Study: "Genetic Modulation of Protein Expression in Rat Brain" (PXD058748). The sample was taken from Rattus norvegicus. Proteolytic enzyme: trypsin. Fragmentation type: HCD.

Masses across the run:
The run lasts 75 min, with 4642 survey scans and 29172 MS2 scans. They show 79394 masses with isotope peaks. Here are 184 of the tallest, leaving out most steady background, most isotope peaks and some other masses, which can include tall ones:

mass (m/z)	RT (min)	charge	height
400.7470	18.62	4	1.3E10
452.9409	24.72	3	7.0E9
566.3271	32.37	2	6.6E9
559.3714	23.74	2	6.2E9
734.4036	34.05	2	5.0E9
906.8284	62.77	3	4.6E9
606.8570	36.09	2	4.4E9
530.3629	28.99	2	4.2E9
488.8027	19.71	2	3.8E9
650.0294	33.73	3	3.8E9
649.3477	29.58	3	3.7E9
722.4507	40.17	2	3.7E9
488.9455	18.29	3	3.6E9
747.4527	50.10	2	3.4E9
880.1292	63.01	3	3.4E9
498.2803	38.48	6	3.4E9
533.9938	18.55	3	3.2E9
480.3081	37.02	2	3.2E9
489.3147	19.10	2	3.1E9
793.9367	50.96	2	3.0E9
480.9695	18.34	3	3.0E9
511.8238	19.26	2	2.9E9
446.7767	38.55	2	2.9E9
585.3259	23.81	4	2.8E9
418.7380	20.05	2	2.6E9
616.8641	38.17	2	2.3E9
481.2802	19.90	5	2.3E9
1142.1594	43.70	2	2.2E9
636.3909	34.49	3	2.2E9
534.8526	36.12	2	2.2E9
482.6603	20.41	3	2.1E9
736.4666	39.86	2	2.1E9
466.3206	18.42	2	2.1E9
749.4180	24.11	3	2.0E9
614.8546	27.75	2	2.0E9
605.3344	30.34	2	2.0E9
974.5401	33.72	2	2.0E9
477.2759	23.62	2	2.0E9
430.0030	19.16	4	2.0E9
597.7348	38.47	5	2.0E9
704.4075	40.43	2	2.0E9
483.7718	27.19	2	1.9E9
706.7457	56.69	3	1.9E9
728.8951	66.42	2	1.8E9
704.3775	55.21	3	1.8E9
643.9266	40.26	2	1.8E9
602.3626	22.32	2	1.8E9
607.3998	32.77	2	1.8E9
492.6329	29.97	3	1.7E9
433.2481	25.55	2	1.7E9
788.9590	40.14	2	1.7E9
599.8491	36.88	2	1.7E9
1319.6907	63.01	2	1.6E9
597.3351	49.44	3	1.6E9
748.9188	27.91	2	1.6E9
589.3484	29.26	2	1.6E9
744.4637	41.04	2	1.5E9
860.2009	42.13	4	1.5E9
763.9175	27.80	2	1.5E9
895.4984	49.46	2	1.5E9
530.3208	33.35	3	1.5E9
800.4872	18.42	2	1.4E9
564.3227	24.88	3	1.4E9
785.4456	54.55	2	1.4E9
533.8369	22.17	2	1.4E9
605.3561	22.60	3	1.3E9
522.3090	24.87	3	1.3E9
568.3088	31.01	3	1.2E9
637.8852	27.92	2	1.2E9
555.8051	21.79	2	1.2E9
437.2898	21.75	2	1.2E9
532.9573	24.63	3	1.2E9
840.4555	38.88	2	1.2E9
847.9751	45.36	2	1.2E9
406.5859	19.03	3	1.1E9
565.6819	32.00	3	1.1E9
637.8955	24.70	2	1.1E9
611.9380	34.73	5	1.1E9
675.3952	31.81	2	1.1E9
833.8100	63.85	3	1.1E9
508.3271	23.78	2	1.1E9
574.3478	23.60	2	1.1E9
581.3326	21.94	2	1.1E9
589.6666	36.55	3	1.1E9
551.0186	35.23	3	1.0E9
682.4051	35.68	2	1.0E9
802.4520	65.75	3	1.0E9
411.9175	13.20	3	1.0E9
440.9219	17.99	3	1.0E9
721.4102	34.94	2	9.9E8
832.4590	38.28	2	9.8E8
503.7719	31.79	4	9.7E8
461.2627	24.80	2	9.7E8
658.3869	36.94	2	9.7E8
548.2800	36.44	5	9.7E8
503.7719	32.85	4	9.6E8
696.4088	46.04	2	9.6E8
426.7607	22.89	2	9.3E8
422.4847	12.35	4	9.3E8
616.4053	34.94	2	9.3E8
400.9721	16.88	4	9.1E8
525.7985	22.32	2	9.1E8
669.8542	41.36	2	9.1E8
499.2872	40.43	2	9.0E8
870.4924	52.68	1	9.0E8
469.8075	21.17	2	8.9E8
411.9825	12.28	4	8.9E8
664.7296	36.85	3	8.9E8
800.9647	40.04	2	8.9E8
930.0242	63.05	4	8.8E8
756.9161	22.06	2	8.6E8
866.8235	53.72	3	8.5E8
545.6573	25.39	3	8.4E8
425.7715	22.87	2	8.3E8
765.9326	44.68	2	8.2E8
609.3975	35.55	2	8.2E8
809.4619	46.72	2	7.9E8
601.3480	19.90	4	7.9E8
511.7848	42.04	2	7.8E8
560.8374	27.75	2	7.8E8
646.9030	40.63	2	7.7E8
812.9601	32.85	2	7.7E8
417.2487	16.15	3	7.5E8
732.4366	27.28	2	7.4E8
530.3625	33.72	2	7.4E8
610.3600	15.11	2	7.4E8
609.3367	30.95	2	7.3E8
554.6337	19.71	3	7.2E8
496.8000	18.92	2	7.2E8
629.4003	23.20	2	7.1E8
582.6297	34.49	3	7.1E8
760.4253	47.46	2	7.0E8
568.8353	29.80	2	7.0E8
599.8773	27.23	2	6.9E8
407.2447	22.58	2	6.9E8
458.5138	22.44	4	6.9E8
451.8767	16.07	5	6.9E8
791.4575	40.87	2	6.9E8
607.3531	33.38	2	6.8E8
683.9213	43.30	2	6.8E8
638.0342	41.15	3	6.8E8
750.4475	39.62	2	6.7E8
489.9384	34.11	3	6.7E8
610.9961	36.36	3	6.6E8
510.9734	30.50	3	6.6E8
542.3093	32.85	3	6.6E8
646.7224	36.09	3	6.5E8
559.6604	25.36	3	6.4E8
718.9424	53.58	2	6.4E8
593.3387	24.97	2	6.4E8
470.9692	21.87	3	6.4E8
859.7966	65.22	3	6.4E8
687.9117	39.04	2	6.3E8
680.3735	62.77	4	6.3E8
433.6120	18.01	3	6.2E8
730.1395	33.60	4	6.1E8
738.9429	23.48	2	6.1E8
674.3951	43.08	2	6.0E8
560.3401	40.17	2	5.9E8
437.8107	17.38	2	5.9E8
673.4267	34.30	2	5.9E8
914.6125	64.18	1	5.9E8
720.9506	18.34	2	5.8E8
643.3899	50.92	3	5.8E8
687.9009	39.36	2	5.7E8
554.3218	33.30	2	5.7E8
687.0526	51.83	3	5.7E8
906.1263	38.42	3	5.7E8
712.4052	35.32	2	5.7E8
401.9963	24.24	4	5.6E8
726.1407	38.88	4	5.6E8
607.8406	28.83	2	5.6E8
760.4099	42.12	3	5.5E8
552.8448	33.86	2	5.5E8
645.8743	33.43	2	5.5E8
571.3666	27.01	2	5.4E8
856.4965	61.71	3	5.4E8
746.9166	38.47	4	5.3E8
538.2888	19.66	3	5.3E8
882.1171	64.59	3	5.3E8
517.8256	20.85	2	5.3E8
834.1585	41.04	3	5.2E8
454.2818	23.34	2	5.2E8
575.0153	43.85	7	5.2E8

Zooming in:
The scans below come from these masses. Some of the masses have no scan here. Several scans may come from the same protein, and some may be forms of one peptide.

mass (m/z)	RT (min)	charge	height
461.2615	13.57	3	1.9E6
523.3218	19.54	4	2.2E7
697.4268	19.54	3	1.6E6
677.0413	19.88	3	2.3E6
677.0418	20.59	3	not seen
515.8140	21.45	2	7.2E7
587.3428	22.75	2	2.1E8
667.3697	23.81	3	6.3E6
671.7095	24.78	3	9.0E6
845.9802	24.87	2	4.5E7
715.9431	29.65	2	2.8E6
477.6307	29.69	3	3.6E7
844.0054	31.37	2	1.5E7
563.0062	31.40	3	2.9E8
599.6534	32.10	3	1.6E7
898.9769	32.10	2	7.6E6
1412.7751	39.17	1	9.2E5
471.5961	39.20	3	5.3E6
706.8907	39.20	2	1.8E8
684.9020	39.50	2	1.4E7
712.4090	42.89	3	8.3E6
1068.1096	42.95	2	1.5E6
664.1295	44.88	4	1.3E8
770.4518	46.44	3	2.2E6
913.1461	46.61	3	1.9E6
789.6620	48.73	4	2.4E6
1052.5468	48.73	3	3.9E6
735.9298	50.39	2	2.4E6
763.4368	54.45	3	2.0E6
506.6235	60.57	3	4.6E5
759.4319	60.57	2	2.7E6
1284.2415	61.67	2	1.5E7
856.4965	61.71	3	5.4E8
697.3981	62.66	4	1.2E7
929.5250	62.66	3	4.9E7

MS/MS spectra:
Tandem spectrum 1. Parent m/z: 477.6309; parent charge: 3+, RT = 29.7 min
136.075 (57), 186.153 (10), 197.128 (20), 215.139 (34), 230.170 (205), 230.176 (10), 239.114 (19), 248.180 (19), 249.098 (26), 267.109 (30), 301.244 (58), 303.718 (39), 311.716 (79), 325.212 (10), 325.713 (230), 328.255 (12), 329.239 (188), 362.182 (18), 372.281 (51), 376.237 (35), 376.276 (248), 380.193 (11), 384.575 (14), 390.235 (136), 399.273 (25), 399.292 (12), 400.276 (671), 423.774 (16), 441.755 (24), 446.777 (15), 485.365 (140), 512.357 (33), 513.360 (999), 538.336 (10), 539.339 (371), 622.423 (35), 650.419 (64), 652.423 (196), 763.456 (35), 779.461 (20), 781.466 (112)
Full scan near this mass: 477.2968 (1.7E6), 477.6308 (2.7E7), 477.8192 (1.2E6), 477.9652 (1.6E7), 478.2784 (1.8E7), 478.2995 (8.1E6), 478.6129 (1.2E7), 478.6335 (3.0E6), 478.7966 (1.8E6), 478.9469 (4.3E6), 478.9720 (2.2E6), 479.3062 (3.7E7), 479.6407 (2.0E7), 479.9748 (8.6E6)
Match: [TMT6plex]-VALHELYK[TMT6plex] (99%)
Assigned peaks: 513.360 is b3, 400.276 is b2, 539.339 is y2, 376.276 is y1, 325.713 is b4^2+, 230.170 is intact tag, 652.423 is y3, 329.239 is b1, 485.365 is a3, 390.235 is b5^2+, 781.466 is y4, 650.419 is b4, 301.244 is a1, 136.075 is imm Y, 372.281 is a2, 763.456 is y4-18, 622.423 is a4, 267.109 is int. HE, 249.098 is int. HE-18, 779.461 is b5, 239.114 is int. HE-28, 362.182 is int. LHE-18, 446.777 is b6^2+, 380.193 is int. LHE

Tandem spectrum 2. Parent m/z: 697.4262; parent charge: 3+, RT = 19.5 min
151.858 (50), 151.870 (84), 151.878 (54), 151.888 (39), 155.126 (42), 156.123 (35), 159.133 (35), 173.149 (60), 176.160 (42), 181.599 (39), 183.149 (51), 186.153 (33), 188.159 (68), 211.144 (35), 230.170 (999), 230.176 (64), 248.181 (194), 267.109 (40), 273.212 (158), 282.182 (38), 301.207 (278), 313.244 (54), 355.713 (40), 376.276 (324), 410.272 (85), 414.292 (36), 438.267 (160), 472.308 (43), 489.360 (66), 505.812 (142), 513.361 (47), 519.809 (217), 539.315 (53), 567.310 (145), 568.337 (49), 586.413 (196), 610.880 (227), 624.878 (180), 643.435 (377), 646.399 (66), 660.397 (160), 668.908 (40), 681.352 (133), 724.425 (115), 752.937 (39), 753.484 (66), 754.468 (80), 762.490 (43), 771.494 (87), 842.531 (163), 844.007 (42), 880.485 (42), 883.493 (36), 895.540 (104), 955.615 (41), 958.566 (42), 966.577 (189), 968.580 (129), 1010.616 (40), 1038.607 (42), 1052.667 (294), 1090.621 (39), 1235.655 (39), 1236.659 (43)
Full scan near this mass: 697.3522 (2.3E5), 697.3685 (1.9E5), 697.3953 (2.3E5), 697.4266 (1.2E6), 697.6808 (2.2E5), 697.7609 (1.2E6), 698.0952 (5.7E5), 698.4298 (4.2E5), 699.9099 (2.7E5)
Match: [TMT6plex]-AHENK[TMT6plex]PLAQGPLK[TMT6plex] (99%)
Assigned peaks: 230.170 is intact tag, 643.435 is y4, 376.276 is y1, 1052.667 is y8, 301.207 is b1, 519.809 is b5^2+, 586.413 is y3, 624.878 is b7^2+, 842.531 is y6, 660.397 is b8^2+, 438.267 is b2, 273.212 is a1, 567.310 is b3, 681.352 is b4, 724.425 is b9^2+, 895.540 is y12^2+, 771.494 is y5, 410.272 is a2, 754.468 is y5-17, 489.360 is y2, 539.315 is a3, 183.149 is int. PL-28, 568.337 is b6^2+, 762.490 is y10^2+, 472.308 is int. NK[TMT6plex], 1038.607 is b5, 955.615 is y7, 267.109 is int. HE, 1010.616 is a5, 752.937 is b10^2+, 282.182 is int. PLA, 211.144 is int. PL

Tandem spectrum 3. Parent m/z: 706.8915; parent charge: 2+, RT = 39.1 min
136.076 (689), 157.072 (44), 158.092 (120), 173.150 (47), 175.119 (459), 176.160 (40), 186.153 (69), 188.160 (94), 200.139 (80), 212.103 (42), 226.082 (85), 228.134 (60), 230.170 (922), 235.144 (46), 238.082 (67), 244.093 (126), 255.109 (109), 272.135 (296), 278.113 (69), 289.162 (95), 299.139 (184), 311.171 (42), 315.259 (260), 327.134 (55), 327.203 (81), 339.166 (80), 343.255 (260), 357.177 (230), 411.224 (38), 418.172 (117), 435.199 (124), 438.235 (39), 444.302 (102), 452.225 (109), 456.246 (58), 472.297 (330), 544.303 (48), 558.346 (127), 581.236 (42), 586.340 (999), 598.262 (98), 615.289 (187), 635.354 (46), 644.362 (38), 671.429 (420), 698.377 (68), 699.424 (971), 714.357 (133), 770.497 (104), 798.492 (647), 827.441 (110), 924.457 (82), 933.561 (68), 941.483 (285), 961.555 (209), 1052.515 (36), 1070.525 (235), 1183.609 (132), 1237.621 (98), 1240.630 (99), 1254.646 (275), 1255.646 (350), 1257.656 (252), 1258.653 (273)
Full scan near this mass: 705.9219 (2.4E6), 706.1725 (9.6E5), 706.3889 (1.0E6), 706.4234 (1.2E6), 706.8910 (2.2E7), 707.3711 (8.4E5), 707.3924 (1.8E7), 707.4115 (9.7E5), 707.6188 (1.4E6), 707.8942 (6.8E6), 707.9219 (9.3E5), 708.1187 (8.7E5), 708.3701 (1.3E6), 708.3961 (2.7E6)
Match: [TMT6plex]-LENLVYYNR (99%)
Assigned peaks: 586.340 is b3, 699.424 is b4, 230.170 is intact tag, 136.076 is imm Y, 798.492 is b5, 175.119 is y1, 671.429 is a4, 472.297 is b2, 272.135 is y2-17, 941.483 is y7, 343.255 is b1, 315.259 is a1, 1070.525 is y8, 357.177 is int. ENL, 961.555 is b6, 615.289 is y4, 299.139 is int. YY-28, 714.357 is y5, 558.346 is a3, 244.093 is int. EN, 435.199 is y3-17, 158.092 is y1-17, 827.441 is y6, 452.225 is y3, 770.497 is a5, 444.302 is a2, 598.262 is y4-17, 289.162 is y2, 226.082 is int. EN-18, 924.457 is y7-17, 327.203 is int. NLV, 339.166 is int. ENL-18, 200.139 is int. NL-28, 278.113 is int. YN, 698.377 is p-17^2+, 933.561 is a6, 228.134 is int. NL, 456.246 is int. ENLV, 327.134 is int. YY, 1052.515 is y8-18

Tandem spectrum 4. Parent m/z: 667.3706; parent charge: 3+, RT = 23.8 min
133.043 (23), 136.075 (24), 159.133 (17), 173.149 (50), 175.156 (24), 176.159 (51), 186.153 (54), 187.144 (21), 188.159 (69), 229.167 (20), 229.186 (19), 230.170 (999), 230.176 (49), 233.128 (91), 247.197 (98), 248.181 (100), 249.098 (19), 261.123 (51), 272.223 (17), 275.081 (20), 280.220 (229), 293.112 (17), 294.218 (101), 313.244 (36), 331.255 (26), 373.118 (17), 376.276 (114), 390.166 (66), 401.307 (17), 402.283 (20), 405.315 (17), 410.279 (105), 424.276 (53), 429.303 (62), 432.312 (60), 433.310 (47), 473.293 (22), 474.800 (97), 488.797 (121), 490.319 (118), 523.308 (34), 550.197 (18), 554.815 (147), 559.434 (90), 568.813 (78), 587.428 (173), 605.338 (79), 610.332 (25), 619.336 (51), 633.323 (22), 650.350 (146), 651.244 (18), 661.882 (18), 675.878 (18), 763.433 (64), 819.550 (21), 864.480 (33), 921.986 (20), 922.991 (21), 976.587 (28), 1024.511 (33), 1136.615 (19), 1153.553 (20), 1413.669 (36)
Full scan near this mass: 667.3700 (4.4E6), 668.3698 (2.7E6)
Match: [TMT6plex]-K[TMT6plex]PYEC[Carbamidomethyl]TLC[Carbamidomethyl]NK[TMT6plex] (99%)
Assigned peaks: 230.170 is intact tag, 587.428 is b1, 650.350 is y3, 488.797 is b4^2+, 490.319 is y2, 376.276 is y1, 294.218 is b1^2+, 559.434 is a1, 568.813 is b5^2+, 390.166 is int. PYE, 763.433 is y4, 424.276 is b3^2+, 619.336 is b6^2+, 1413.669 is y9, 864.480 is y5, 1024.511 is y6, 976.587 is b4, 610.332 is b6-18^2+, 136.075 is imm Y, 133.043 is imm C(cam), 473.293 is y2-17, 633.323 is y3-17, 819.550 is a3, 1153.553 is y7, 1136.615 is b5, 675.878 is b7^2+, 550.197 is int. PYEC[Carbamidomethyl], 651.244 is int. PYEC[Carbamidomethyl]T

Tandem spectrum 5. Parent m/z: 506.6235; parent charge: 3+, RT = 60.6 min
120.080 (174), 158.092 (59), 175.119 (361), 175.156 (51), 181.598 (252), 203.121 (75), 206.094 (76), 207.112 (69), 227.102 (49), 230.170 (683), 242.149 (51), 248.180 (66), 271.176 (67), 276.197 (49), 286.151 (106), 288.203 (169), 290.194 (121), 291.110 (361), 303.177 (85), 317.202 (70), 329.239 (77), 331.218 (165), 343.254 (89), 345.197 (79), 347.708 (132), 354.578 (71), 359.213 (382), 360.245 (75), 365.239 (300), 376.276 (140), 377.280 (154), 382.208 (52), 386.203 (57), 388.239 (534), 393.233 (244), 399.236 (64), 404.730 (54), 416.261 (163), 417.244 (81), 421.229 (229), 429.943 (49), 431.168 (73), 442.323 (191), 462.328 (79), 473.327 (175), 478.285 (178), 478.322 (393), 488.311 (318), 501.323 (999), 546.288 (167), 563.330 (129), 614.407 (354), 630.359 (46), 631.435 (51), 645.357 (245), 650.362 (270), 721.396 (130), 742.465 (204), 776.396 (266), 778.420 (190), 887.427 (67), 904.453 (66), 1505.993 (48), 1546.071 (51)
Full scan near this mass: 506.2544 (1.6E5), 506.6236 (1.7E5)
Match: [TMT6plex]-SALLQMVEELR (99%)
Assigned peaks: 501.323 is b3, 230.170 is intact tag, 388.239 is b2, 175.119 is y1, 614.407 is b4, 776.396 is y6, 645.357 is y5, 742.465 is b5, 473.327 is a3, 288.203 is y2, 546.288 is y4, 417.244 is y3, 360.245 is a2, 317.202 is b1, 887.427 is y7-17, 271.176 is y2-17, 904.453 is y7, 399.236 is y3-18, 158.092 is y1-17

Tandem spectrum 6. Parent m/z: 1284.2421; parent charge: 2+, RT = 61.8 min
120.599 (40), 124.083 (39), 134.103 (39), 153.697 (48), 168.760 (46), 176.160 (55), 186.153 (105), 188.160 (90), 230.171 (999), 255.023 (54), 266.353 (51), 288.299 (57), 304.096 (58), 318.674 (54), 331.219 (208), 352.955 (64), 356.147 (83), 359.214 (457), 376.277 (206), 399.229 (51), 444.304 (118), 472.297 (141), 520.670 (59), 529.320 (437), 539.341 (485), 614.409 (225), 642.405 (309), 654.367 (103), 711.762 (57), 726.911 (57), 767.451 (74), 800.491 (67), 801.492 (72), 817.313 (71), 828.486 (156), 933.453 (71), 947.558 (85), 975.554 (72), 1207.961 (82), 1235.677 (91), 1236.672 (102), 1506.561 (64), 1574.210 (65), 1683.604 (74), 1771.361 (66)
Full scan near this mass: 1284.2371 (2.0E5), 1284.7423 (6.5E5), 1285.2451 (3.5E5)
Match: [TMT6plex]-EIGLWFK[TMT6plex]PEELIDYK[TMT6plex] (99%)
Assigned peaks: 230.171 is intact tag, 539.341 is y2, 359.214 is b1, 529.320 is b3, 642.405 is b4, 614.409 is a4, 331.219 is a1, 376.277 is y1, 828.486 is b5, 472.297 is b2, 444.304 is a2, 654.367 is y3, 1236.672 is y8 iso1, 1235.677 is y8, 947.558 is a6, 356.147 is int. PEE, 767.451 is y4, 975.554 is b6, 800.491 is a5

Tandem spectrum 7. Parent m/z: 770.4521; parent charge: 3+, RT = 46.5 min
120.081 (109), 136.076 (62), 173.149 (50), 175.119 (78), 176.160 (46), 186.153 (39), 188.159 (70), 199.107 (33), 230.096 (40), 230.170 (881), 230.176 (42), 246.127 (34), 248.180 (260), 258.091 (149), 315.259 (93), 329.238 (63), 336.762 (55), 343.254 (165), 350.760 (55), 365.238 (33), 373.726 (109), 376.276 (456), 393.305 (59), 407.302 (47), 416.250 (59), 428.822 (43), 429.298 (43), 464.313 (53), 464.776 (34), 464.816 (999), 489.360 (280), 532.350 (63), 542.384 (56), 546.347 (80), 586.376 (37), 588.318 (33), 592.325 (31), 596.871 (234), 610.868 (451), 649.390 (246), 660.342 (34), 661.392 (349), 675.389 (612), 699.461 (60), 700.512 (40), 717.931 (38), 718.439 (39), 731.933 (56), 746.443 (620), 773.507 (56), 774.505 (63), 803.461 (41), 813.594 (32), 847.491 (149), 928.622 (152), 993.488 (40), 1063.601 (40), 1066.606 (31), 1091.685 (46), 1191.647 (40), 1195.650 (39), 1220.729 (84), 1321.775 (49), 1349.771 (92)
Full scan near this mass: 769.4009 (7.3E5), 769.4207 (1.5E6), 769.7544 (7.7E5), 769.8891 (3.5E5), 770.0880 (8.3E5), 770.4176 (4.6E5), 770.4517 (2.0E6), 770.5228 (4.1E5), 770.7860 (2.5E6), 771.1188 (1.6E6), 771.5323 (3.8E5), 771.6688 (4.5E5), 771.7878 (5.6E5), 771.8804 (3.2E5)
Match: [TMT6plex]-LK[TMT6plex]LDYEEITPC[Carbamidomethyl]LK[TMT6plex] (99%)
Assigned peaks: 464.816 is b4^2+, 230.170 is intact tag, 746.443 is y4, 675.389 is b7^2+, 376.276 is y1, 610.868 is b6^2+, 489.360 is y2, 649.390 is y3, 343.254 is b1, 928.622 is b4, 258.091 is int. PC[Carbamidomethyl], 847.491 is y5, 373.726 is y4^2+, 315.259 is a1, 1349.771 is b7, 1220.729 is b6, 546.347 is b5^2+, 136.076 is imm Y, 731.933 is b8^2+, 350.760 is b2^2+, 1321.775 is a7, 407.302 is b3^2+, 1091.685 is b5, 700.512 is b2, 230.096 is int. PC[Carbamidomethyl]-28, 586.376 is int. K[TMT6plex]LD, 199.107 is int. TP, 813.594 is b3

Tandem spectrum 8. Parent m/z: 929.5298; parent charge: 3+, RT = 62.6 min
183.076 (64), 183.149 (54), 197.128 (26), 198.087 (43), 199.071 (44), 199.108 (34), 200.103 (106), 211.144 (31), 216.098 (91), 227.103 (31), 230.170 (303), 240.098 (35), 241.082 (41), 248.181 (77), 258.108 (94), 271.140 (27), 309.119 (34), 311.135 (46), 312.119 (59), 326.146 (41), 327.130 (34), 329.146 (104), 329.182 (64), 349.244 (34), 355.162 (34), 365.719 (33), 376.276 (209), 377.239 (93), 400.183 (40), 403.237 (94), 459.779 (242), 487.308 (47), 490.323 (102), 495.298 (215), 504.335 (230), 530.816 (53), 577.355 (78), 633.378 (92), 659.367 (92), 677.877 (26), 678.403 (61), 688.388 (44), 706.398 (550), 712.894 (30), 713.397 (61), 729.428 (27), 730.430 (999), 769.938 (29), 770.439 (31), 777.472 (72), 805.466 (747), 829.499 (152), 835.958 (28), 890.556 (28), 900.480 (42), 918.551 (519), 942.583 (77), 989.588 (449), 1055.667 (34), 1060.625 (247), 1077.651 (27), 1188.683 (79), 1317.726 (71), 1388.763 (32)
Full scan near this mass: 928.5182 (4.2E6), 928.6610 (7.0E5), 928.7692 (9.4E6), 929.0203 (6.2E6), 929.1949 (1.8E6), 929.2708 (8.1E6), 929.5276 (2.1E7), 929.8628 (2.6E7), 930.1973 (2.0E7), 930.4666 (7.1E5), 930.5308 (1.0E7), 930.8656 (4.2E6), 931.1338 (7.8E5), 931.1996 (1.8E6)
Match: [TMT6plex]-FLSEVLAAQEAQSQLLVPEQK[TMT6plex] (99%)
Assigned peaks: 730.430 is y4, 805.466 is b5, 706.398 is b4, 918.551 is b6, 989.588 is b7, 230.170 is intact tag, 1060.625 is b8, 504.335 is y2, 376.276 is y1, 829.499 is y5, 200.103 is int. AQ, 329.146 is int. AQE, 490.323 is b2, 258.108 is int. QE, 377.239 is b1, 633.378 is y3, 216.098 is int. QS, 1188.683 is b9, 577.355 is b3, 942.583 is y6, 777.472 is a5, 1317.726 is b10, 329.182 is int. SQL, 678.403 is a4, 713.397 is y4-17, 487.308 is y2-17, 311.135 is int. AQE-18, 688.388 is b4-18, 198.087 is int. QS-18, 400.183 is int. AAQE, 240.098 is int. QE-18, 199.108 is int. PE-28, 1055.667 is y7, 349.244 is a1, 355.162 is int. PEQ, 365.719 is y4^2+, 1388.763 is b11, 227.103 is int. PE, 890.556 is a6, 271.140 is int. AAQ, 197.128 is int. VP

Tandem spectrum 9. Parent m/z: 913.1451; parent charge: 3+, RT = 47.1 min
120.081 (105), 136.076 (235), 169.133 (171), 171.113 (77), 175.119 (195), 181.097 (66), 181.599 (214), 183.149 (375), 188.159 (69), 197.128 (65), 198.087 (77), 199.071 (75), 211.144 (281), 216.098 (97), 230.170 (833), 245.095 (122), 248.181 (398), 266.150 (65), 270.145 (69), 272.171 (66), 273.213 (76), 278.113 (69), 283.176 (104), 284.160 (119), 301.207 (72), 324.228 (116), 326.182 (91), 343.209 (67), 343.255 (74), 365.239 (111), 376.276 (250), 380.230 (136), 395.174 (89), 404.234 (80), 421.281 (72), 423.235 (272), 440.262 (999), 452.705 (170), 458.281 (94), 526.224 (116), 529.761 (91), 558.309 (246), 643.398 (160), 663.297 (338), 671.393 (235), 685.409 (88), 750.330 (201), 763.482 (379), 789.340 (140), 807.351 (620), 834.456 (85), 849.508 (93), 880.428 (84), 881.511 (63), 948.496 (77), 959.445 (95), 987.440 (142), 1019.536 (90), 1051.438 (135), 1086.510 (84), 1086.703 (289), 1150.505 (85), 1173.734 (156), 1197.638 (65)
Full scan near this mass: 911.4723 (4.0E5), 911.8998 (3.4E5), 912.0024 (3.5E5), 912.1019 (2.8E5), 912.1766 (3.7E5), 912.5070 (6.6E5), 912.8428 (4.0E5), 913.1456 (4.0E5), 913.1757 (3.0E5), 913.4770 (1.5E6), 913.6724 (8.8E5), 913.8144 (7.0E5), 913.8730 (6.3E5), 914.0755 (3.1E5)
Match: [TMT6plex]-ASC[Carbamidomethyl]DSGPM[Oxidation]VASQQSPLLPLIPPAR (99%)
Assigned peaks: 440.262 is y4, 230.170 is intact tag, 807.351 is b6, 763.482 is y7, 663.297 is b4, 1086.703 is y10, 423.235 is y4-17, 750.330 is b5, 175.119 is y1, 1173.734 is y11, 987.440 is b8-64, 789.340 is b6-18, 1051.438 is b8, 324.228 is int. PLL, 326.182 is y3-17, 1150.505 is b9, 1086.510 is b9-64, 273.213 is a1, 301.207 is b1, 421.281 is int. PLLP, 343.209 is y3, 266.150 is int. PPA

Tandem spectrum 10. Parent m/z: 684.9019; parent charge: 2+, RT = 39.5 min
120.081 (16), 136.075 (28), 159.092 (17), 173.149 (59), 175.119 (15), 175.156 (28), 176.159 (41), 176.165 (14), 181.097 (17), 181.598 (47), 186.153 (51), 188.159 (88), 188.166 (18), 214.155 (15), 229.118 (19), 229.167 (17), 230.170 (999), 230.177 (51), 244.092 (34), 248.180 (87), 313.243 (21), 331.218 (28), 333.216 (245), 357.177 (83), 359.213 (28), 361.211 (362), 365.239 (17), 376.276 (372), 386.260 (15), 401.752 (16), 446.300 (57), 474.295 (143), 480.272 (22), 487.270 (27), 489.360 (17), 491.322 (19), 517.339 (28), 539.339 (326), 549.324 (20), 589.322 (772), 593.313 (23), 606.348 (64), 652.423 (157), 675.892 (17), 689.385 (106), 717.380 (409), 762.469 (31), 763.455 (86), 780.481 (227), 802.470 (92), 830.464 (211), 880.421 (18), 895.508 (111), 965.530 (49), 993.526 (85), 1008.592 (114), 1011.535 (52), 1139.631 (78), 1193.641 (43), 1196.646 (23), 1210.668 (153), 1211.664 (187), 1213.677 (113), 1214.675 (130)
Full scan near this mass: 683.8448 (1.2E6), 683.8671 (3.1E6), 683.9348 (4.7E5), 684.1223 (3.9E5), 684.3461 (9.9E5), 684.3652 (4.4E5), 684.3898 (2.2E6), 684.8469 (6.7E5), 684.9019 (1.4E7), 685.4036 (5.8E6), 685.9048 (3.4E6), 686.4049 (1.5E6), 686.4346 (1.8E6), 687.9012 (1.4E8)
Match: [TMT6plex]-MLDQLYK[TMT6plex] (99%)
Assigned peaks: 230.170 is intact tag, 589.322 is b3, 717.380 is b4, 376.276 is y1, 361.211 is b1, 539.339 is y2, 333.216 is a1, 780.481 is y4, 830.464 is b5, 652.423 is y3, 474.295 is b2, 1008.592 is y6, 895.508 is y5, 689.385 is a4, 802.470 is a5, 763.455 is y4-17, 993.526 is b6, 357.177 is int. LDQ, 446.300 is a2, 965.530 is a6, 244.092 is int. DQ, 762.469 is y4-18, 136.075 is imm Y, 229.118 is int. LD, 675.892 is p-18^2+

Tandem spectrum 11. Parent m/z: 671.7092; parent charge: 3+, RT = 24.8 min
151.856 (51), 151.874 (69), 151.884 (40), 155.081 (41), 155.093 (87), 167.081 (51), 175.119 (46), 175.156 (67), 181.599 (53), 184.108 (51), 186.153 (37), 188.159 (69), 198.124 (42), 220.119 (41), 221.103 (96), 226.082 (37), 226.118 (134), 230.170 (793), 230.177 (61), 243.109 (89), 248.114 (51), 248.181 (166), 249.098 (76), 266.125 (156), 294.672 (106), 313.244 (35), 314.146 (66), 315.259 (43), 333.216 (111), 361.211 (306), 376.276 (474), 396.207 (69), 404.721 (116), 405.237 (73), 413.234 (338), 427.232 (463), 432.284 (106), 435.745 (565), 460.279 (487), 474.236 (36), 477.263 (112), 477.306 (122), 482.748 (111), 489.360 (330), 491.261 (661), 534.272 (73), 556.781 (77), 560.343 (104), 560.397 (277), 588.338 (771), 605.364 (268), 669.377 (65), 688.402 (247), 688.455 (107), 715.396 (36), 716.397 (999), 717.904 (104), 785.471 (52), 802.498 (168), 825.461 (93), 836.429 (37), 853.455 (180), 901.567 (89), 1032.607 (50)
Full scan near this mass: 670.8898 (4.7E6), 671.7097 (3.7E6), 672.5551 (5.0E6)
Match: [TMT6plex]-MVQQHQMVNQALK[TMT6plex] (99%)
Assigned peaks: 716.397 is b4, 230.170 is intact tag, 588.338 is b3, 491.261 is b6^2+, 460.279 is b2, 376.276 is y1, 427.232 is b5^2+, 489.360 is y2, 361.211 is b1, 560.397 is y3, 688.402 is a4, 853.455 is b5, 802.498 is y5, 266.125 is int. QH, 482.748 is b6-17^2+, 333.216 is a1, 688.455 is y4, 432.284 is a2, 560.343 is a3, 825.461 is a5, 243.109 is int. NQ, 901.567 is y6, 556.781 is b7^2+, 314.146 is int. NQA, 785.471 is y5-17, 1032.607 is y7, 836.429 is b5-17

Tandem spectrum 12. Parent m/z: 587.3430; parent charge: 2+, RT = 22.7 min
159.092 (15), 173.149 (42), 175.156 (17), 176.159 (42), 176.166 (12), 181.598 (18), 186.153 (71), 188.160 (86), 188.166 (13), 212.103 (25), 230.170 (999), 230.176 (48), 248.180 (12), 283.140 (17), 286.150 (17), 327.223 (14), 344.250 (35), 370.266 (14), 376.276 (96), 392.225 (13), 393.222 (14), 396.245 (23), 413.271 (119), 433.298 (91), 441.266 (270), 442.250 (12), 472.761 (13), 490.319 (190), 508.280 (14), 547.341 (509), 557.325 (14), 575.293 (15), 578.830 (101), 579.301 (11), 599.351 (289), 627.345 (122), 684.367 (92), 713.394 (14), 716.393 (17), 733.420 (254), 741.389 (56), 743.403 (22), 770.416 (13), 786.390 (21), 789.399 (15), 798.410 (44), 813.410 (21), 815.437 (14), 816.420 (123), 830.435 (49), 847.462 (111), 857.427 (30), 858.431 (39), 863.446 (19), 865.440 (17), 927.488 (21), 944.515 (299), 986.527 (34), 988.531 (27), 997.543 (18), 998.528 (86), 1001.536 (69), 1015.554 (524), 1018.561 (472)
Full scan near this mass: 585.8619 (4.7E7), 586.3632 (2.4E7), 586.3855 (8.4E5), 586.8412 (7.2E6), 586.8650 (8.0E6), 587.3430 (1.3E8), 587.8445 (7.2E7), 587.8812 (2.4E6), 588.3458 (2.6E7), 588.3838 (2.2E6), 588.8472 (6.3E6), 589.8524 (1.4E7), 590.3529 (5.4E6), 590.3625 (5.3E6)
Match: [TMT6plex]-PNWGGGK[TMT6plex] (99%)
Assigned peaks: 230.170 is intact tag, 547.341 is y4, 599.351 is a3, 441.266 is b2, 733.420 is y5, 490.319 is y3, 627.345 is b3, 413.271 is a2, 847.462 is y6, 578.830 is p-17^2+, 376.276 is y1, 684.367 is b4, 433.298 is y2, 741.389 is b5, 830.435 is y6-17, 798.410 is b6, 716.393 is y5-17, 159.092 is imm W, 327.223 is b1, 713.394 is a5, 770.416 is a6

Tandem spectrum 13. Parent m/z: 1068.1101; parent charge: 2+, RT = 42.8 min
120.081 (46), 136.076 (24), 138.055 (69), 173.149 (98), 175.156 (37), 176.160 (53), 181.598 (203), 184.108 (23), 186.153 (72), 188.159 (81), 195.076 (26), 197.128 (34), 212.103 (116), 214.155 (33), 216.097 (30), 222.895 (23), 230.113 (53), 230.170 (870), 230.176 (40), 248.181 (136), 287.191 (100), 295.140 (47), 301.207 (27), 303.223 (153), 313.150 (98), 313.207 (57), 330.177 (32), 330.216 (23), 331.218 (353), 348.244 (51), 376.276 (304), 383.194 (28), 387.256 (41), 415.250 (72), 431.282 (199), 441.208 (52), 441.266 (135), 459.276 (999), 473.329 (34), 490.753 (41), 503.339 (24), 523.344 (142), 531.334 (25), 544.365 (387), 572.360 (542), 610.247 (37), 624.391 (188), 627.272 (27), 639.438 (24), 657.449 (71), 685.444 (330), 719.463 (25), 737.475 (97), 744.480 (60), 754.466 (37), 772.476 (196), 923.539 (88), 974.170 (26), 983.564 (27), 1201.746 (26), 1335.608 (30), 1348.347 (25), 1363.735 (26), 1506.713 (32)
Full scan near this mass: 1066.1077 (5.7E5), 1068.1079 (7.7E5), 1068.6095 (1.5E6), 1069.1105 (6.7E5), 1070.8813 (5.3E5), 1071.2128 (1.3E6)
Match: [TMT6plex]-TQILSPNTQGELTFK[TMT6plex] (99%)
Assigned peaks: 459.276 is b2, 230.170 is intact tag, 572.360 is b3, 544.365 is a3, 331.218 is b1, 685.444 is b4, 376.276 is y1, 431.282 is a2, 772.476 is b5, 624.391 is y3, 303.223 is a1, 523.344 is y2, 441.266 is b2-18, 212.103 is int. PN, 313.150 is int. PNT, 737.475 is y4, 923.539 is y6, 657.449 is a4, 744.480 is a5, 230.113 is int. TQ, 441.208 is int. PNTQ, 295.140 is int. PNT-18, 120.081 is imm F, 754.466 is b5-18, 216.097 is int. NT, 983.564 is b7, 627.272 is int. PNTQGE, 1363.735 is y10, 719.463 is y4-18, 184.108 is int. PN-28

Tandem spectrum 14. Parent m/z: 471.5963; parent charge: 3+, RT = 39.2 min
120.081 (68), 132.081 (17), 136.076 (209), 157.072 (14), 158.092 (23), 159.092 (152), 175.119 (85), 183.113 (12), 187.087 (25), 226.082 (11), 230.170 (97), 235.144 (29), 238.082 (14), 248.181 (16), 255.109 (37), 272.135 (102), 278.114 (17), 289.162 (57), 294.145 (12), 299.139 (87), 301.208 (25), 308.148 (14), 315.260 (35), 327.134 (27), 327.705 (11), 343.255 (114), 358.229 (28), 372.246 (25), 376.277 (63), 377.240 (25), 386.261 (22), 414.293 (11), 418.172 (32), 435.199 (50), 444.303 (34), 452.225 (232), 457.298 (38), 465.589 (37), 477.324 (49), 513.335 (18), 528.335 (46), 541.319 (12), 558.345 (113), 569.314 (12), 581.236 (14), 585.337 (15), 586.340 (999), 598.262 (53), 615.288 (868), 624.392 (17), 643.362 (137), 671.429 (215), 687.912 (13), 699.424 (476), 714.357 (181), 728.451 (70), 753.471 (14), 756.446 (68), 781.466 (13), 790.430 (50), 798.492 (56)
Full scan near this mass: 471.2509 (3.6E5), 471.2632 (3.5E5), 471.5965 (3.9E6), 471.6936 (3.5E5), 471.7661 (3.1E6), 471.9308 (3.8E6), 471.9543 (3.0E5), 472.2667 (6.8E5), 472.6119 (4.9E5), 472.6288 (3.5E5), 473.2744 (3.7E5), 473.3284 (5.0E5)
The same neutral mass as scan 3, at another charge and at about the same time. Recurring here: scan 3's b3, b4, b5, y1, y2, y3, y4 and y5.
Match: [TMT6plex]-LENLVYYNR (99%)
Assigned peaks: 586.340 is b3, 615.288 is y4, 699.424 is b4, 452.225 is y3, 671.429 is a4, 136.076 is imm Y, 714.357 is y5, 343.255 is b1, 558.345 is a3, 272.135 is y2-17, 230.170 is intact tag, 299.139 is int. YY-28, 175.119 is y1, 289.162 is y2, 798.492 is b5, 598.262 is y4-17, 435.199 is y3-17, 465.589 is p-18^3+, 315.260 is a1, 444.303 is a2, 327.134 is int. YY, 158.092 is y1-17, 278.114 is int. YN, 308.148 is y4^2+, 781.466 is b5-17, 569.314 is b3-17

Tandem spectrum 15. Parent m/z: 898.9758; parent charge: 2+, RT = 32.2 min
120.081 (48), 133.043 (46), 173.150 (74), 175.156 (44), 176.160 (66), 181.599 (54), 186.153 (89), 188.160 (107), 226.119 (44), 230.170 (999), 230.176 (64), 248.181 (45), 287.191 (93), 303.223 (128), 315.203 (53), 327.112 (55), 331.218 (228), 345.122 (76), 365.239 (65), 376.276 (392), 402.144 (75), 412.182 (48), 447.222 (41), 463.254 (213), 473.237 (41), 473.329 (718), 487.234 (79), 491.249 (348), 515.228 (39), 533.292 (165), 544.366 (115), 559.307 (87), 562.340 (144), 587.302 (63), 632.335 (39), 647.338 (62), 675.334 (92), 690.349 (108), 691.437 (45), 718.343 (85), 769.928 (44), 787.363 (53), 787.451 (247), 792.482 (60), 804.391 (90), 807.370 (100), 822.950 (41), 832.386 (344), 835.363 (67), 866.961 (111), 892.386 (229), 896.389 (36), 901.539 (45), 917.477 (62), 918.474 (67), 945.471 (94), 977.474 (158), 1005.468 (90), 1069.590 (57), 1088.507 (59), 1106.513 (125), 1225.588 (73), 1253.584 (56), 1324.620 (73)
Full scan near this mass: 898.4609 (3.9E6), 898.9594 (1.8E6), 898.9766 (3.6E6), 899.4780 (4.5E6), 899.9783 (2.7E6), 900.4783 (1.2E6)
Match: [TMT6plex]-TC[Carbamidomethyl]PSC[Carbamidomethyl]GITFAPK[TMT6plex] (99%)
Assigned peaks: 230.170 is intact tag, 473.329 is y2, 376.276 is y1, 491.249 is b2, 892.386 is b6, 331.218 is b1, 463.254 is a2, 977.474 is a7, 303.223 is a1, 1106.513 is b8, 544.366 is y3, 807.370 is a5, 675.334 is b4, 1005.468 is b7, 345.122 is int. C[Carbamidomethyl]PS, 402.144 is int. PSC[Carbamidomethyl]G, 1324.620 is b10, 1225.588 is a9, 835.363 is b5, 647.338 is a4, 792.482 is y5, 1088.507 is b8-18, 1253.584 is b9, 327.112 is int. C[Carbamidomethyl]PS-18, 120.081 is imm F, 133.043 is imm C(cam), 691.437 is y4, 473.237 is b2-18, 515.228 is int. PSC[Carbamidomethyl]GI

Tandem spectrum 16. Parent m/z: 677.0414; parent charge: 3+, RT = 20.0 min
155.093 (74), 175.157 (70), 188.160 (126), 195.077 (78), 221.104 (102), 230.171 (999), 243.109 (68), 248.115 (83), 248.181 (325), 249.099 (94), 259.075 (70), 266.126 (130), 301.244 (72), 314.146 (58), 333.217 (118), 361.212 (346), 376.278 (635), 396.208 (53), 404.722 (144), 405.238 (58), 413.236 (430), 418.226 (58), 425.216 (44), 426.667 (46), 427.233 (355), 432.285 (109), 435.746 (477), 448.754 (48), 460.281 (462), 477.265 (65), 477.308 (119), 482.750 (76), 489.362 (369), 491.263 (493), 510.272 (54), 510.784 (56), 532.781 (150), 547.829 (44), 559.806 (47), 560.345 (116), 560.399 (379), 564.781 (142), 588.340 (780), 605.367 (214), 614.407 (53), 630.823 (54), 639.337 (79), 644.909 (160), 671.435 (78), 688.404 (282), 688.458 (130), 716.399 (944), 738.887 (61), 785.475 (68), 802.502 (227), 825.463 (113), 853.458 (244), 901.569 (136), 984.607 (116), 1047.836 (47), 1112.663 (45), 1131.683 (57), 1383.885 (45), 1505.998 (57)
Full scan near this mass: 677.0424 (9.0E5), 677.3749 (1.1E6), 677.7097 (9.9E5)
Relative to scan 11, the neutral mass is about 16.00 Da heavier. Recurring here: that scan's b5^2+, b6^2+, y1, y2, y3, y4, y5 and y6. Moved by the same mass, divided by the ion's charge: that scan's b7^2+ to 564.781.
Match: [TMT6plex]-MVQQHQM[Oxidation]VNQALK[TMT6plex] (99%)
Assigned peaks: 230.171 is intact tag, 716.399 is b4, 588.340 is b3, 376.278 is y1, 491.263 is b6^2+, 460.281 is b2, 560.399 is y3, 489.362 is y2, 427.233 is b5^2+, 361.212 is b1, 688.404 is a4, 853.458 is b5, 802.502 is y5, 564.781 is b7^2+, 901.569 is y6, 688.458 is y4, 266.126 is int. QH, 333.217 is a1, 560.345 is a3, 984.607 is y7-64, 825.463 is a5, 432.285 is a2, 671.435 is y4-17, 482.750 is b6-17^2+, 243.109 is int. NQ, 785.475 is y5-17, 418.226 is b5-18^2+, 314.146 is int. NQA, 1112.663 is y8-64

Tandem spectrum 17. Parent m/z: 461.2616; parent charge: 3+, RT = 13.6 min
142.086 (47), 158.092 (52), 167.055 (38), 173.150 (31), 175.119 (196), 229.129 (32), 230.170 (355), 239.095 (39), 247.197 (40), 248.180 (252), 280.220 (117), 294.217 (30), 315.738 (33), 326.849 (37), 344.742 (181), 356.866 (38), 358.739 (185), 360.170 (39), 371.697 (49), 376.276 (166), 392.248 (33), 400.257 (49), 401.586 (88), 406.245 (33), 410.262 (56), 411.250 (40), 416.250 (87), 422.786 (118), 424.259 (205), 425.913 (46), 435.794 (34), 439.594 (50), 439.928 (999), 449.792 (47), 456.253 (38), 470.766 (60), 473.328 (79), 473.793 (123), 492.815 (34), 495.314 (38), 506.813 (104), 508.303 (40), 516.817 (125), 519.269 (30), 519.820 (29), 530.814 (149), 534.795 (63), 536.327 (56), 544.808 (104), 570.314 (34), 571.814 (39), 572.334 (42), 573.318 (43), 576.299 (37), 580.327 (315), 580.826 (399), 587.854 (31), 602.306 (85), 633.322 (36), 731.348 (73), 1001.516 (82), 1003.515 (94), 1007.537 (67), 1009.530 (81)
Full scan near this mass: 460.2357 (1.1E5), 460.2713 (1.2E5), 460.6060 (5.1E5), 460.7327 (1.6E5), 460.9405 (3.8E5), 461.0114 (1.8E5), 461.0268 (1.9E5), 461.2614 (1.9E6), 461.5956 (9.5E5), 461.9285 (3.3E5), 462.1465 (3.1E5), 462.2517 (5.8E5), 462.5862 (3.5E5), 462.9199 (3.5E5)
Match: [TMT6plex]-K[TMT6plex]EMVNM[Oxidation]R (80%); or none of these (20%)
Assigned peaks: 439.928 is p-64^3+, 230.170 is intact tag, 424.259 is b3^2+, 175.119 is y1, 358.739 is b2^2+, 530.814 is b5^2+, 473.793 is b4^2+, 602.306 is y5-64, 731.348 is y6-64, 158.092 is y1-17, 294.217 is b1^2+

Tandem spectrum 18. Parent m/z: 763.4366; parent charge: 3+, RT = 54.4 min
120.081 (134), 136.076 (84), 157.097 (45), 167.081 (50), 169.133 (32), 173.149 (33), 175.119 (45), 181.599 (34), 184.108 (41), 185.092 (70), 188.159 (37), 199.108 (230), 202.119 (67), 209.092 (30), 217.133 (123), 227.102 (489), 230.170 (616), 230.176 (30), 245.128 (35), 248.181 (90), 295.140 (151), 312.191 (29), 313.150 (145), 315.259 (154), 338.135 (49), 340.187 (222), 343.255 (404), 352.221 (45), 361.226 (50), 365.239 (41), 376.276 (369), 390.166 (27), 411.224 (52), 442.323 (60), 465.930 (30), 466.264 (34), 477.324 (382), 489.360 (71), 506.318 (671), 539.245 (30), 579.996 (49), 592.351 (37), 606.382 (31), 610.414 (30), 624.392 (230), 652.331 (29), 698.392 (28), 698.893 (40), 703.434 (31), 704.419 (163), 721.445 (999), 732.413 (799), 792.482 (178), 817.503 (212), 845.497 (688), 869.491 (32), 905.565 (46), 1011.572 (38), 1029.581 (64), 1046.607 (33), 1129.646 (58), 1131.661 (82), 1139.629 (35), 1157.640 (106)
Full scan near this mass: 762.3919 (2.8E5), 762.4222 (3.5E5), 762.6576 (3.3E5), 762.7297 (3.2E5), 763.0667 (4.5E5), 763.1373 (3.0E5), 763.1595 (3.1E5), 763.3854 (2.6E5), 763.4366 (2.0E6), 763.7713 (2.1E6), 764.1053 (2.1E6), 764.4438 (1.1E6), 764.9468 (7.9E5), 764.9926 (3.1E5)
Match: [TMT6plex]-LYPELPSQPELAPFTK[TMT6plex] (99%)
Assigned peaks: 721.445 is y4, 732.413 is b4, 845.497 is b5, 506.318 is b2, 230.170 is intact tag, 227.102 is int. PE, 343.255 is b1, 477.324 is y2, 376.276 is y1, 199.108 is int. PE-28, 624.392 is y3, 340.187 is int. PEL, 817.503 is a5, 792.482 is y5, 704.419 is y4-17, 315.259 is a1, 295.140 is int. PSQ-18, 313.150 is int. PSQ, 120.081 is imm F, 217.133 is int. PF-28, 1157.640 is b8, 136.076 is imm Y, 1131.661 is y8, 185.092 is int. PS, 1029.581 is b7, 1129.646 is a8, 411.224 is int. PELA, 167.081 is int. PS-18, 361.226 is y4^2+, 905.565 is y6, 157.097 is int. PS-28, 352.221 is y4-18^2+, 1011.572 is b7-18, 1139.629 is b8-18, 245.128 is int. PF, 703.434 is y4-18, 606.382 is y3-18, 539.245 is int. PSQPE, 209.092 is int. PE-18, 652.331 is int. PELPSQ, 390.166 is int. YPE

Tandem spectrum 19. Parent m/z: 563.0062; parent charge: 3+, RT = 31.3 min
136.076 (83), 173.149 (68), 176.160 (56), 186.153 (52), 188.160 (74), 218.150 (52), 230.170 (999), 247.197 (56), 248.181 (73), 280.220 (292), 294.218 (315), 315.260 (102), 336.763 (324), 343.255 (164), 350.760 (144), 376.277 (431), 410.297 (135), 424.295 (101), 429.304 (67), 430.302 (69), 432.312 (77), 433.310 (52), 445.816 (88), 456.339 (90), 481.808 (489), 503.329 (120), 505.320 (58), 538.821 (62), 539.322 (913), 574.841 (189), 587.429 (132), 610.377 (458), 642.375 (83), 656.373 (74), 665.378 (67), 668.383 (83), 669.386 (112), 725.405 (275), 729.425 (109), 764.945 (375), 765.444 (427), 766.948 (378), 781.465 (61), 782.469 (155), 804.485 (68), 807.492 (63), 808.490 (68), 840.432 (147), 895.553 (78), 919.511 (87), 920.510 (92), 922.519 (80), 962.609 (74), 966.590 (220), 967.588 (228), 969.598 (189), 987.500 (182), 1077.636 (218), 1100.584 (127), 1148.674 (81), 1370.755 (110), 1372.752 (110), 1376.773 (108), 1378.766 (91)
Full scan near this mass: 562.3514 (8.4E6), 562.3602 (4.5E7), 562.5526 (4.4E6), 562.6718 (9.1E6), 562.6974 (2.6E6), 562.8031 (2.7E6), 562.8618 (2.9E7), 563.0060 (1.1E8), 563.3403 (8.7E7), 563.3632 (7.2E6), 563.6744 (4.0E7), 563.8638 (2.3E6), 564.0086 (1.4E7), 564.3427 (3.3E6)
Match: [TMT6plex]-K[TMT6plex]IFDDAYK[TMT6plex] (99%)
Assigned peaks: 230.170 is intact tag, 539.322 is b5^2+, 481.808 is b4^2+, 610.377 is y3, 376.277 is y1, 294.218 is b1^2+, 725.405 is y4, 1077.636 is b5, 574.841 is b6^2+, 987.500 is y6, 840.432 is y5, 350.760 is b2^2+, 587.429 is b1, 1100.584 is y7, 424.295 is b3^2+, 136.076 is imm Y, 1148.674 is b6, 656.373 is b7^2+, 962.609 is b4

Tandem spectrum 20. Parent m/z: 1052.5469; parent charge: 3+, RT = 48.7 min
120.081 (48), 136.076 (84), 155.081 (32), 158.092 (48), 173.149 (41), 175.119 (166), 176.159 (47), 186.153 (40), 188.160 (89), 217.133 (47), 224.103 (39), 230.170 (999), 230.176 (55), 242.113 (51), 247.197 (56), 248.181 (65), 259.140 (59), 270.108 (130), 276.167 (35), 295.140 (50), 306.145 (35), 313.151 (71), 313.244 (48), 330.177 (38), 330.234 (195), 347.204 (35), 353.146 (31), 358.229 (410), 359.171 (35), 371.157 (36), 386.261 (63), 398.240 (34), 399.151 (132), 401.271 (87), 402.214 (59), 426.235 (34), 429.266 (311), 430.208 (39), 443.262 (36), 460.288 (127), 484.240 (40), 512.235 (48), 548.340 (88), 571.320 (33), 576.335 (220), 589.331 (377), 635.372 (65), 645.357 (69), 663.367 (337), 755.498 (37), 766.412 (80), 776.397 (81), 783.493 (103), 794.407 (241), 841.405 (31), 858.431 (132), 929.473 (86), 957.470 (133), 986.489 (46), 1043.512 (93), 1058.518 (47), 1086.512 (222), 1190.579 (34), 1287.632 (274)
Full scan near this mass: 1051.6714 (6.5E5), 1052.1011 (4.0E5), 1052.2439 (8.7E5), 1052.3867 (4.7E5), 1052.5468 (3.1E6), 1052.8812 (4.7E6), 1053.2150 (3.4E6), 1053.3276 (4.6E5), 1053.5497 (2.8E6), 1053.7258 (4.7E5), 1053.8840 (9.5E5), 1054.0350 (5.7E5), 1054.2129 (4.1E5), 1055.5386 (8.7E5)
Match: [TMT6plex]-QAFSMYEPGSALK[TMT6plex]PFGGAPGDELATR (99%)
Assigned peaks: 230.170 is intact tag, 358.229 is b1, 589.331 is y5, 663.367 is b4, 429.266 is b2, 1287.632 is y13, 794.407 is b5, 1086.512 is b7, 576.335 is b3, 330.234 is a1, 175.119 is y1, 957.470 is b6, 858.431 is y8, 399.151 is int. PGDE, 270.108 is int. PGD, 460.288 is y4, 783.493 is int. PGSALK[TMT6plex], 1043.512 is y11, 548.340 is a3, 401.271 is a2, 929.473 is y9, 136.076 is imm Y, 776.397 is b5-18, 766.412 is a5, 313.151 is int. PGSA, 645.357 is b4-18, 635.372 is a4, 259.140 is y2-17, 242.113 is int. PGS, 158.092 is y1-17, 120.081 is imm F, 512.235 is int. PGDEL, 1058.518 is a7, 986.489 is y10, 430.208 is int. PFGGA, 224.103 is int. PGS-18, 330.177 is y3-17, 371.157 is int. EPGS, 443.262 is y4-17, 347.204 is y3, 306.145 is int. AFS, 359.171 is int. PFGG, 276.167 is y2, 1190.579 is y12, 426.235 is int. PGSAL, 571.320 is y5-18, 155.081 is int. PG, 841.405 is y8-17

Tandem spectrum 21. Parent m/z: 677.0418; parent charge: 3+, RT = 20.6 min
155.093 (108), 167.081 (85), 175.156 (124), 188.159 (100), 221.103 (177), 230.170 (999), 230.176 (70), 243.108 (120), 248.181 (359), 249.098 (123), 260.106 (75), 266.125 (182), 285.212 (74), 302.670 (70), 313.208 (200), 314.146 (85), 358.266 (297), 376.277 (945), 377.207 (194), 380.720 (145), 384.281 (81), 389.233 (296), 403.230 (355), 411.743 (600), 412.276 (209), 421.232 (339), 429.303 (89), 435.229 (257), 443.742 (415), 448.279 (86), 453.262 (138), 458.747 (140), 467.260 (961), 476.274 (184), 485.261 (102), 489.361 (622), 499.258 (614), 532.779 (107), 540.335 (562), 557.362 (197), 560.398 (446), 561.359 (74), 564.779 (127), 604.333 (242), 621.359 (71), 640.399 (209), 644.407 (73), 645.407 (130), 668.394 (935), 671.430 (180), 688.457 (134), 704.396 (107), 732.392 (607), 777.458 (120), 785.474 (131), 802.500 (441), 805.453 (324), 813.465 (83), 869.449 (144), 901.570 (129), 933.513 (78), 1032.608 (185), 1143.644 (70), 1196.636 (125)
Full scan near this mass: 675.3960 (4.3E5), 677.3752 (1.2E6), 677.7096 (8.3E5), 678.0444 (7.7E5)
Same precursor as scan 16. A modification may sit on another residue here, which would move the fragments between the two sites. Recurring here: scan 16's b7^2+, y1, y2, y3, y4, y5 and y6.
Match: [TMT6plex]-M[Oxidation]VQQHQMVNQALK[TMT6plex] (99%)
Assigned peaks: 230.170 is intact tag, 376.277 is y1, 668.394 is b4-64, 489.361 is y2, 499.258 is b6^2+, 732.392 is b4, 540.335 is b3-64, 560.398 is y3, 802.500 is y5, 805.453 is b5-64, 358.266 is y1-18, 435.229 is b5^2+, 604.333 is b3, 412.276 is b2-64, 377.207 is b1, 1032.608 is y7, 476.274 is b2, 671.430 is y4-17, 869.449 is b5, 688.457 is y4, 785.474 is y5-17, 901.570 is y6, 564.779 is b7^2+, 704.396 is a4, 448.279 is a2, 314.146 is int. NQA, 933.513 is b6-64, 1143.644 is y8-17

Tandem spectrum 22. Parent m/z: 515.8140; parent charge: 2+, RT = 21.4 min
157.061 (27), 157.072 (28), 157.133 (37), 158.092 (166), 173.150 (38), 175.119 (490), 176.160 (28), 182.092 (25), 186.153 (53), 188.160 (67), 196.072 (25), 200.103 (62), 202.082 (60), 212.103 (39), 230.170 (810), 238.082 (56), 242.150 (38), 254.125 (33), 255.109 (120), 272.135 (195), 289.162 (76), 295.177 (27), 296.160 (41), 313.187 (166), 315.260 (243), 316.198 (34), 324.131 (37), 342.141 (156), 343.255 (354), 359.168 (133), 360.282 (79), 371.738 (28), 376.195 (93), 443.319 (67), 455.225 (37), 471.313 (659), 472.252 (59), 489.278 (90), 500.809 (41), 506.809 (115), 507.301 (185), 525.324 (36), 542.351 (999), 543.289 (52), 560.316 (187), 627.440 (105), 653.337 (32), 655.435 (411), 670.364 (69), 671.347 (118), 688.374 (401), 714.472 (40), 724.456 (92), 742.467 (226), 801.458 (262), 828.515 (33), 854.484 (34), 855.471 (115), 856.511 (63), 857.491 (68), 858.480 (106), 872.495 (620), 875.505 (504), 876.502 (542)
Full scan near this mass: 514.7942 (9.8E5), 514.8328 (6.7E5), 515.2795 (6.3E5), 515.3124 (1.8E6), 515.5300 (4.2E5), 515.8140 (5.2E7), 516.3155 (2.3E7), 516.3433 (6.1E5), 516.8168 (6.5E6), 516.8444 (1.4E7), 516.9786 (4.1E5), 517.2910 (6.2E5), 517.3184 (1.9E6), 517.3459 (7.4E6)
Match: [TMT6plex]-LQALSNR (99%)
Assigned peaks: 542.351 is b3, 230.170 is intact tag, 471.313 is b2, 175.119 is y1, 655.435 is b4, 688.374 is y6, 343.255 is b1, 315.260 is a1, 742.467 is b5, 272.135 is y2-17, 560.316 is y5, 507.301 is p-17^2+, 158.092 is y1-17, 313.187 is int. QAL, 359.168 is y3-17, 671.347 is y6-17, 506.809 is p-18^2+, 627.440 is a4, 376.195 is y3, 724.456 is b5-18, 489.278 is y4, 289.162 is y2, 670.364 is y6-18, 443.319 is a2, 856.511 is b6, 200.103 is int. QA, 202.082 is int. SN, 472.252 is y4-17, 543.289 is y5-17, 714.472 is a5, 525.324 is b3-17, 828.515 is a6

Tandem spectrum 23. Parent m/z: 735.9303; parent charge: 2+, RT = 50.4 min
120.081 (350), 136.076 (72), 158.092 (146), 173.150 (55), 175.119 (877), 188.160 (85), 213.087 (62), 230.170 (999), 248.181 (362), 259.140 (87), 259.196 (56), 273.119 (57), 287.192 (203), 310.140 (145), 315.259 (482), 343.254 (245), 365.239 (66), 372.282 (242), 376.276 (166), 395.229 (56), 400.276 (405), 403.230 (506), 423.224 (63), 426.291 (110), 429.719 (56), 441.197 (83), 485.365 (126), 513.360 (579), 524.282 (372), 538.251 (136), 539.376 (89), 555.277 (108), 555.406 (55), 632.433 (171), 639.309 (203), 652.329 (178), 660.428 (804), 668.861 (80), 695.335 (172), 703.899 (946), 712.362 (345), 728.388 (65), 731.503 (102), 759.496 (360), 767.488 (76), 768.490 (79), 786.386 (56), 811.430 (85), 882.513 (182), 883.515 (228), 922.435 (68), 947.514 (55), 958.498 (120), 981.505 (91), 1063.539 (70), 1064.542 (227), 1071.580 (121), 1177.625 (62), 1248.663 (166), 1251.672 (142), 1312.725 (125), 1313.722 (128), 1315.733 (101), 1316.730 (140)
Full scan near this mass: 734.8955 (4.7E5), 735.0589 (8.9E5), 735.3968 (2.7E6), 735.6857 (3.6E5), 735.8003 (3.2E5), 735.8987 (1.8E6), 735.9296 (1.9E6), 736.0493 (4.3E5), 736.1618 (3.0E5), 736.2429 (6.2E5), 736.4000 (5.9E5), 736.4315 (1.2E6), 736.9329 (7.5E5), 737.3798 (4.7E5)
Match: [TMT6plex]-GLLFVPPDIDR (99%)
Assigned peaks: 230.170 is intact tag, 175.119 is y1, 660.428 is b4, 513.360 is b3, 403.230 is y3, 400.276 is b2, 759.496 is b5, 120.081 is imm F, 712.362 is y6, 372.282 is a2, 287.192 is b1, 695.335 is y6-17, 632.433 is a4, 158.092 is y1-17, 310.140 is int. PPD, 538.251 is int. PPDID, 485.365 is a3, 1071.580 is y9, 958.498 is y8, 731.503 is a5, 811.430 is y7, 441.197 is int. PDID, 423.224 is int. PPDI, 213.087 is int. PD, 273.119 is y2-17, 259.196 is a1

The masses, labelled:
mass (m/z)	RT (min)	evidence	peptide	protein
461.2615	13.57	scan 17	[TMT6plex]-K[TMT6plex]EMVNM[Oxidation]R (uncertain)	Adcy9, if the peptide is right
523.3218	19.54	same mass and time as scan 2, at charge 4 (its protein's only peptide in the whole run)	[TMT6plex]-AHENK[TMT6plex]PLAQGPLK[TMT6plex]	Nt5c1a (rests on one peptide)
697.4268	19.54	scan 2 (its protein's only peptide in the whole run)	[TMT6plex]-AHENK[TMT6plex]PLAQGPLK[TMT6plex]	Nt5c1a (rests on one peptide)
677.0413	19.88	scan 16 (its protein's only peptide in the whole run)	[TMT6plex]-MVQQHQM[Oxidation]VNQALK[TMT6plex]	Bola3 (rests on one peptide)
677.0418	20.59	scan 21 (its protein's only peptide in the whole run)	[TMT6plex]-M[Oxidation]VQQHQMVNQALK[TMT6plex]	Bola3 (rests on one peptide)
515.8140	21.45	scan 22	[TMT6plex]-LQALSNR	Git1
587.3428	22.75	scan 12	[TMT6plex]-PNWGGGK[TMT6plex]	Csrp1
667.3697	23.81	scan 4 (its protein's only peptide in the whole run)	[TMT6plex]-K[TMT6plex]PYEC[Carbamidomethyl]TLC[Carbamidomethyl]NK[TMT6plex]	Zbtb20 (rests on one peptide)
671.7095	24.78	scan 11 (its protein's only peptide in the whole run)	[TMT6plex]-MVQQHQMVNQALK[TMT6plex]	Bola3 (rests on one peptide)
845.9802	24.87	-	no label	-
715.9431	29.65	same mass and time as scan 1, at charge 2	[TMT6plex]-VALHELYK[TMT6plex]	Plxnb1
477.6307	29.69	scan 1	[TMT6plex]-VALHELYK[TMT6plex]	Plxnb1
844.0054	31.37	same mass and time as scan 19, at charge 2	[TMT6plex]-K[TMT6plex]IFDDAYK[TMT6plex]	Nsf
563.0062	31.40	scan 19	[TMT6plex]-K[TMT6plex]IFDDAYK[TMT6plex]	Nsf
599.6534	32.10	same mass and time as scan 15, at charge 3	[TMT6plex]-TC[Carbamidomethyl]PSC[Carbamidomethyl]GITFAPK[TMT6plex]	Adcy9
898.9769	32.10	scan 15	[TMT6plex]-TC[Carbamidomethyl]PSC[Carbamidomethyl]GITFAPK[TMT6plex]	Adcy9
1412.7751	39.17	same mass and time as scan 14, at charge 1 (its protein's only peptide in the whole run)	[TMT6plex]-LENLVYYNR	Camkv (rests on one peptide)
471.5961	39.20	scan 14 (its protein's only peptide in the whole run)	[TMT6plex]-LENLVYYNR	Camkv (rests on one peptide)
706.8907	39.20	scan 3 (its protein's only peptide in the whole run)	[TMT6plex]-LENLVYYNR	Camkv (rests on one peptide)
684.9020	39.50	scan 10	[TMT6plex]-MLDQLYK[TMT6plex]	Plxnb1
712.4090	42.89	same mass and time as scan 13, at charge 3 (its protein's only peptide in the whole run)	[TMT6plex]-TQILSPNTQGELTFK[TMT6plex]	Galk2 (rests on one peptide)
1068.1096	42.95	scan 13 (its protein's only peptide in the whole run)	[TMT6plex]-TQILSPNTQGELTFK[TMT6plex]	Galk2 (rests on one peptide)
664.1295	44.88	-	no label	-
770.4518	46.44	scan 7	[TMT6plex]-LK[TMT6plex]LDYEEITPC[Carbamidomethyl]LK[TMT6plex]	Tbc1d1
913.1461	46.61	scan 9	[TMT6plex]-ASC[Carbamidomethyl]DSGPM[Oxidation]VASQQSPLLPLIPPAR	Plxnb1
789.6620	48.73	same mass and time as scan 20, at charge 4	[TMT6plex]-QAFSMYEPGSALK[TMT6plex]PFGGAPGDELATR	Git1
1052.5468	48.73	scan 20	[TMT6plex]-QAFSMYEPGSALK[TMT6plex]PFGGAPGDELATR	Git1
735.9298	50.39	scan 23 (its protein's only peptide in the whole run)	[TMT6plex]-GLLFVPPDIDR	Lrfn2 (rests on one peptide)
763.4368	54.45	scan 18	[TMT6plex]-LYPELPSQPELAPFTK[TMT6plex]	Epg5
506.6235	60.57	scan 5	[TMT6plex]-SALLQMVEELR	Tbc1d1
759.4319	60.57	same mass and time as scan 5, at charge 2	[TMT6plex]-SALLQMVEELR	Tbc1d1
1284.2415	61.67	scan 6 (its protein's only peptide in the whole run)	[TMT6plex]-EIGLWFK[TMT6plex]PEELIDYK[TMT6plex]	Nme2 (rests on one peptide)
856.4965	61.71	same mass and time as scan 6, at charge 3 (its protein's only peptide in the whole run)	[TMT6plex]-EIGLWFK[TMT6plex]PEELIDYK[TMT6plex]	Nme2 (rests on one peptide)
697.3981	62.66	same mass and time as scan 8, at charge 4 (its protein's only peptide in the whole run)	[TMT6plex]-FLSEVLAAQEAQSQLLVPEQK[TMT6plex]	Ocrl (rests on one peptide)
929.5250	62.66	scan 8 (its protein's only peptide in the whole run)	[TMT6plex]-FLSEVLAAQEAQSQLLVPEQK[TMT6plex]	Ocrl (rests on one peptide)

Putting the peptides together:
- Scans 1, 9 and 10: 3 peptides of Plexin-B1 (Plxnb1, D3ZDX5). These scans cover residues 664-687, 1770-1776 and 2072-2079 of its 2121 residues.
- Scans 5 and 7: 2 peptides of TBC1 domain family member 1 (Tbc1d1, A0A8I5ZMX5). These scans cover residues 845-857 and 1226-1236 of its 1257 residues.
- Scans 20 and 22: 2 peptides of ARF GTPase-activating protein GIT1 (Git1, Q9Z272). These scans cover residues 277-283 and 514-539 of its 770 residues.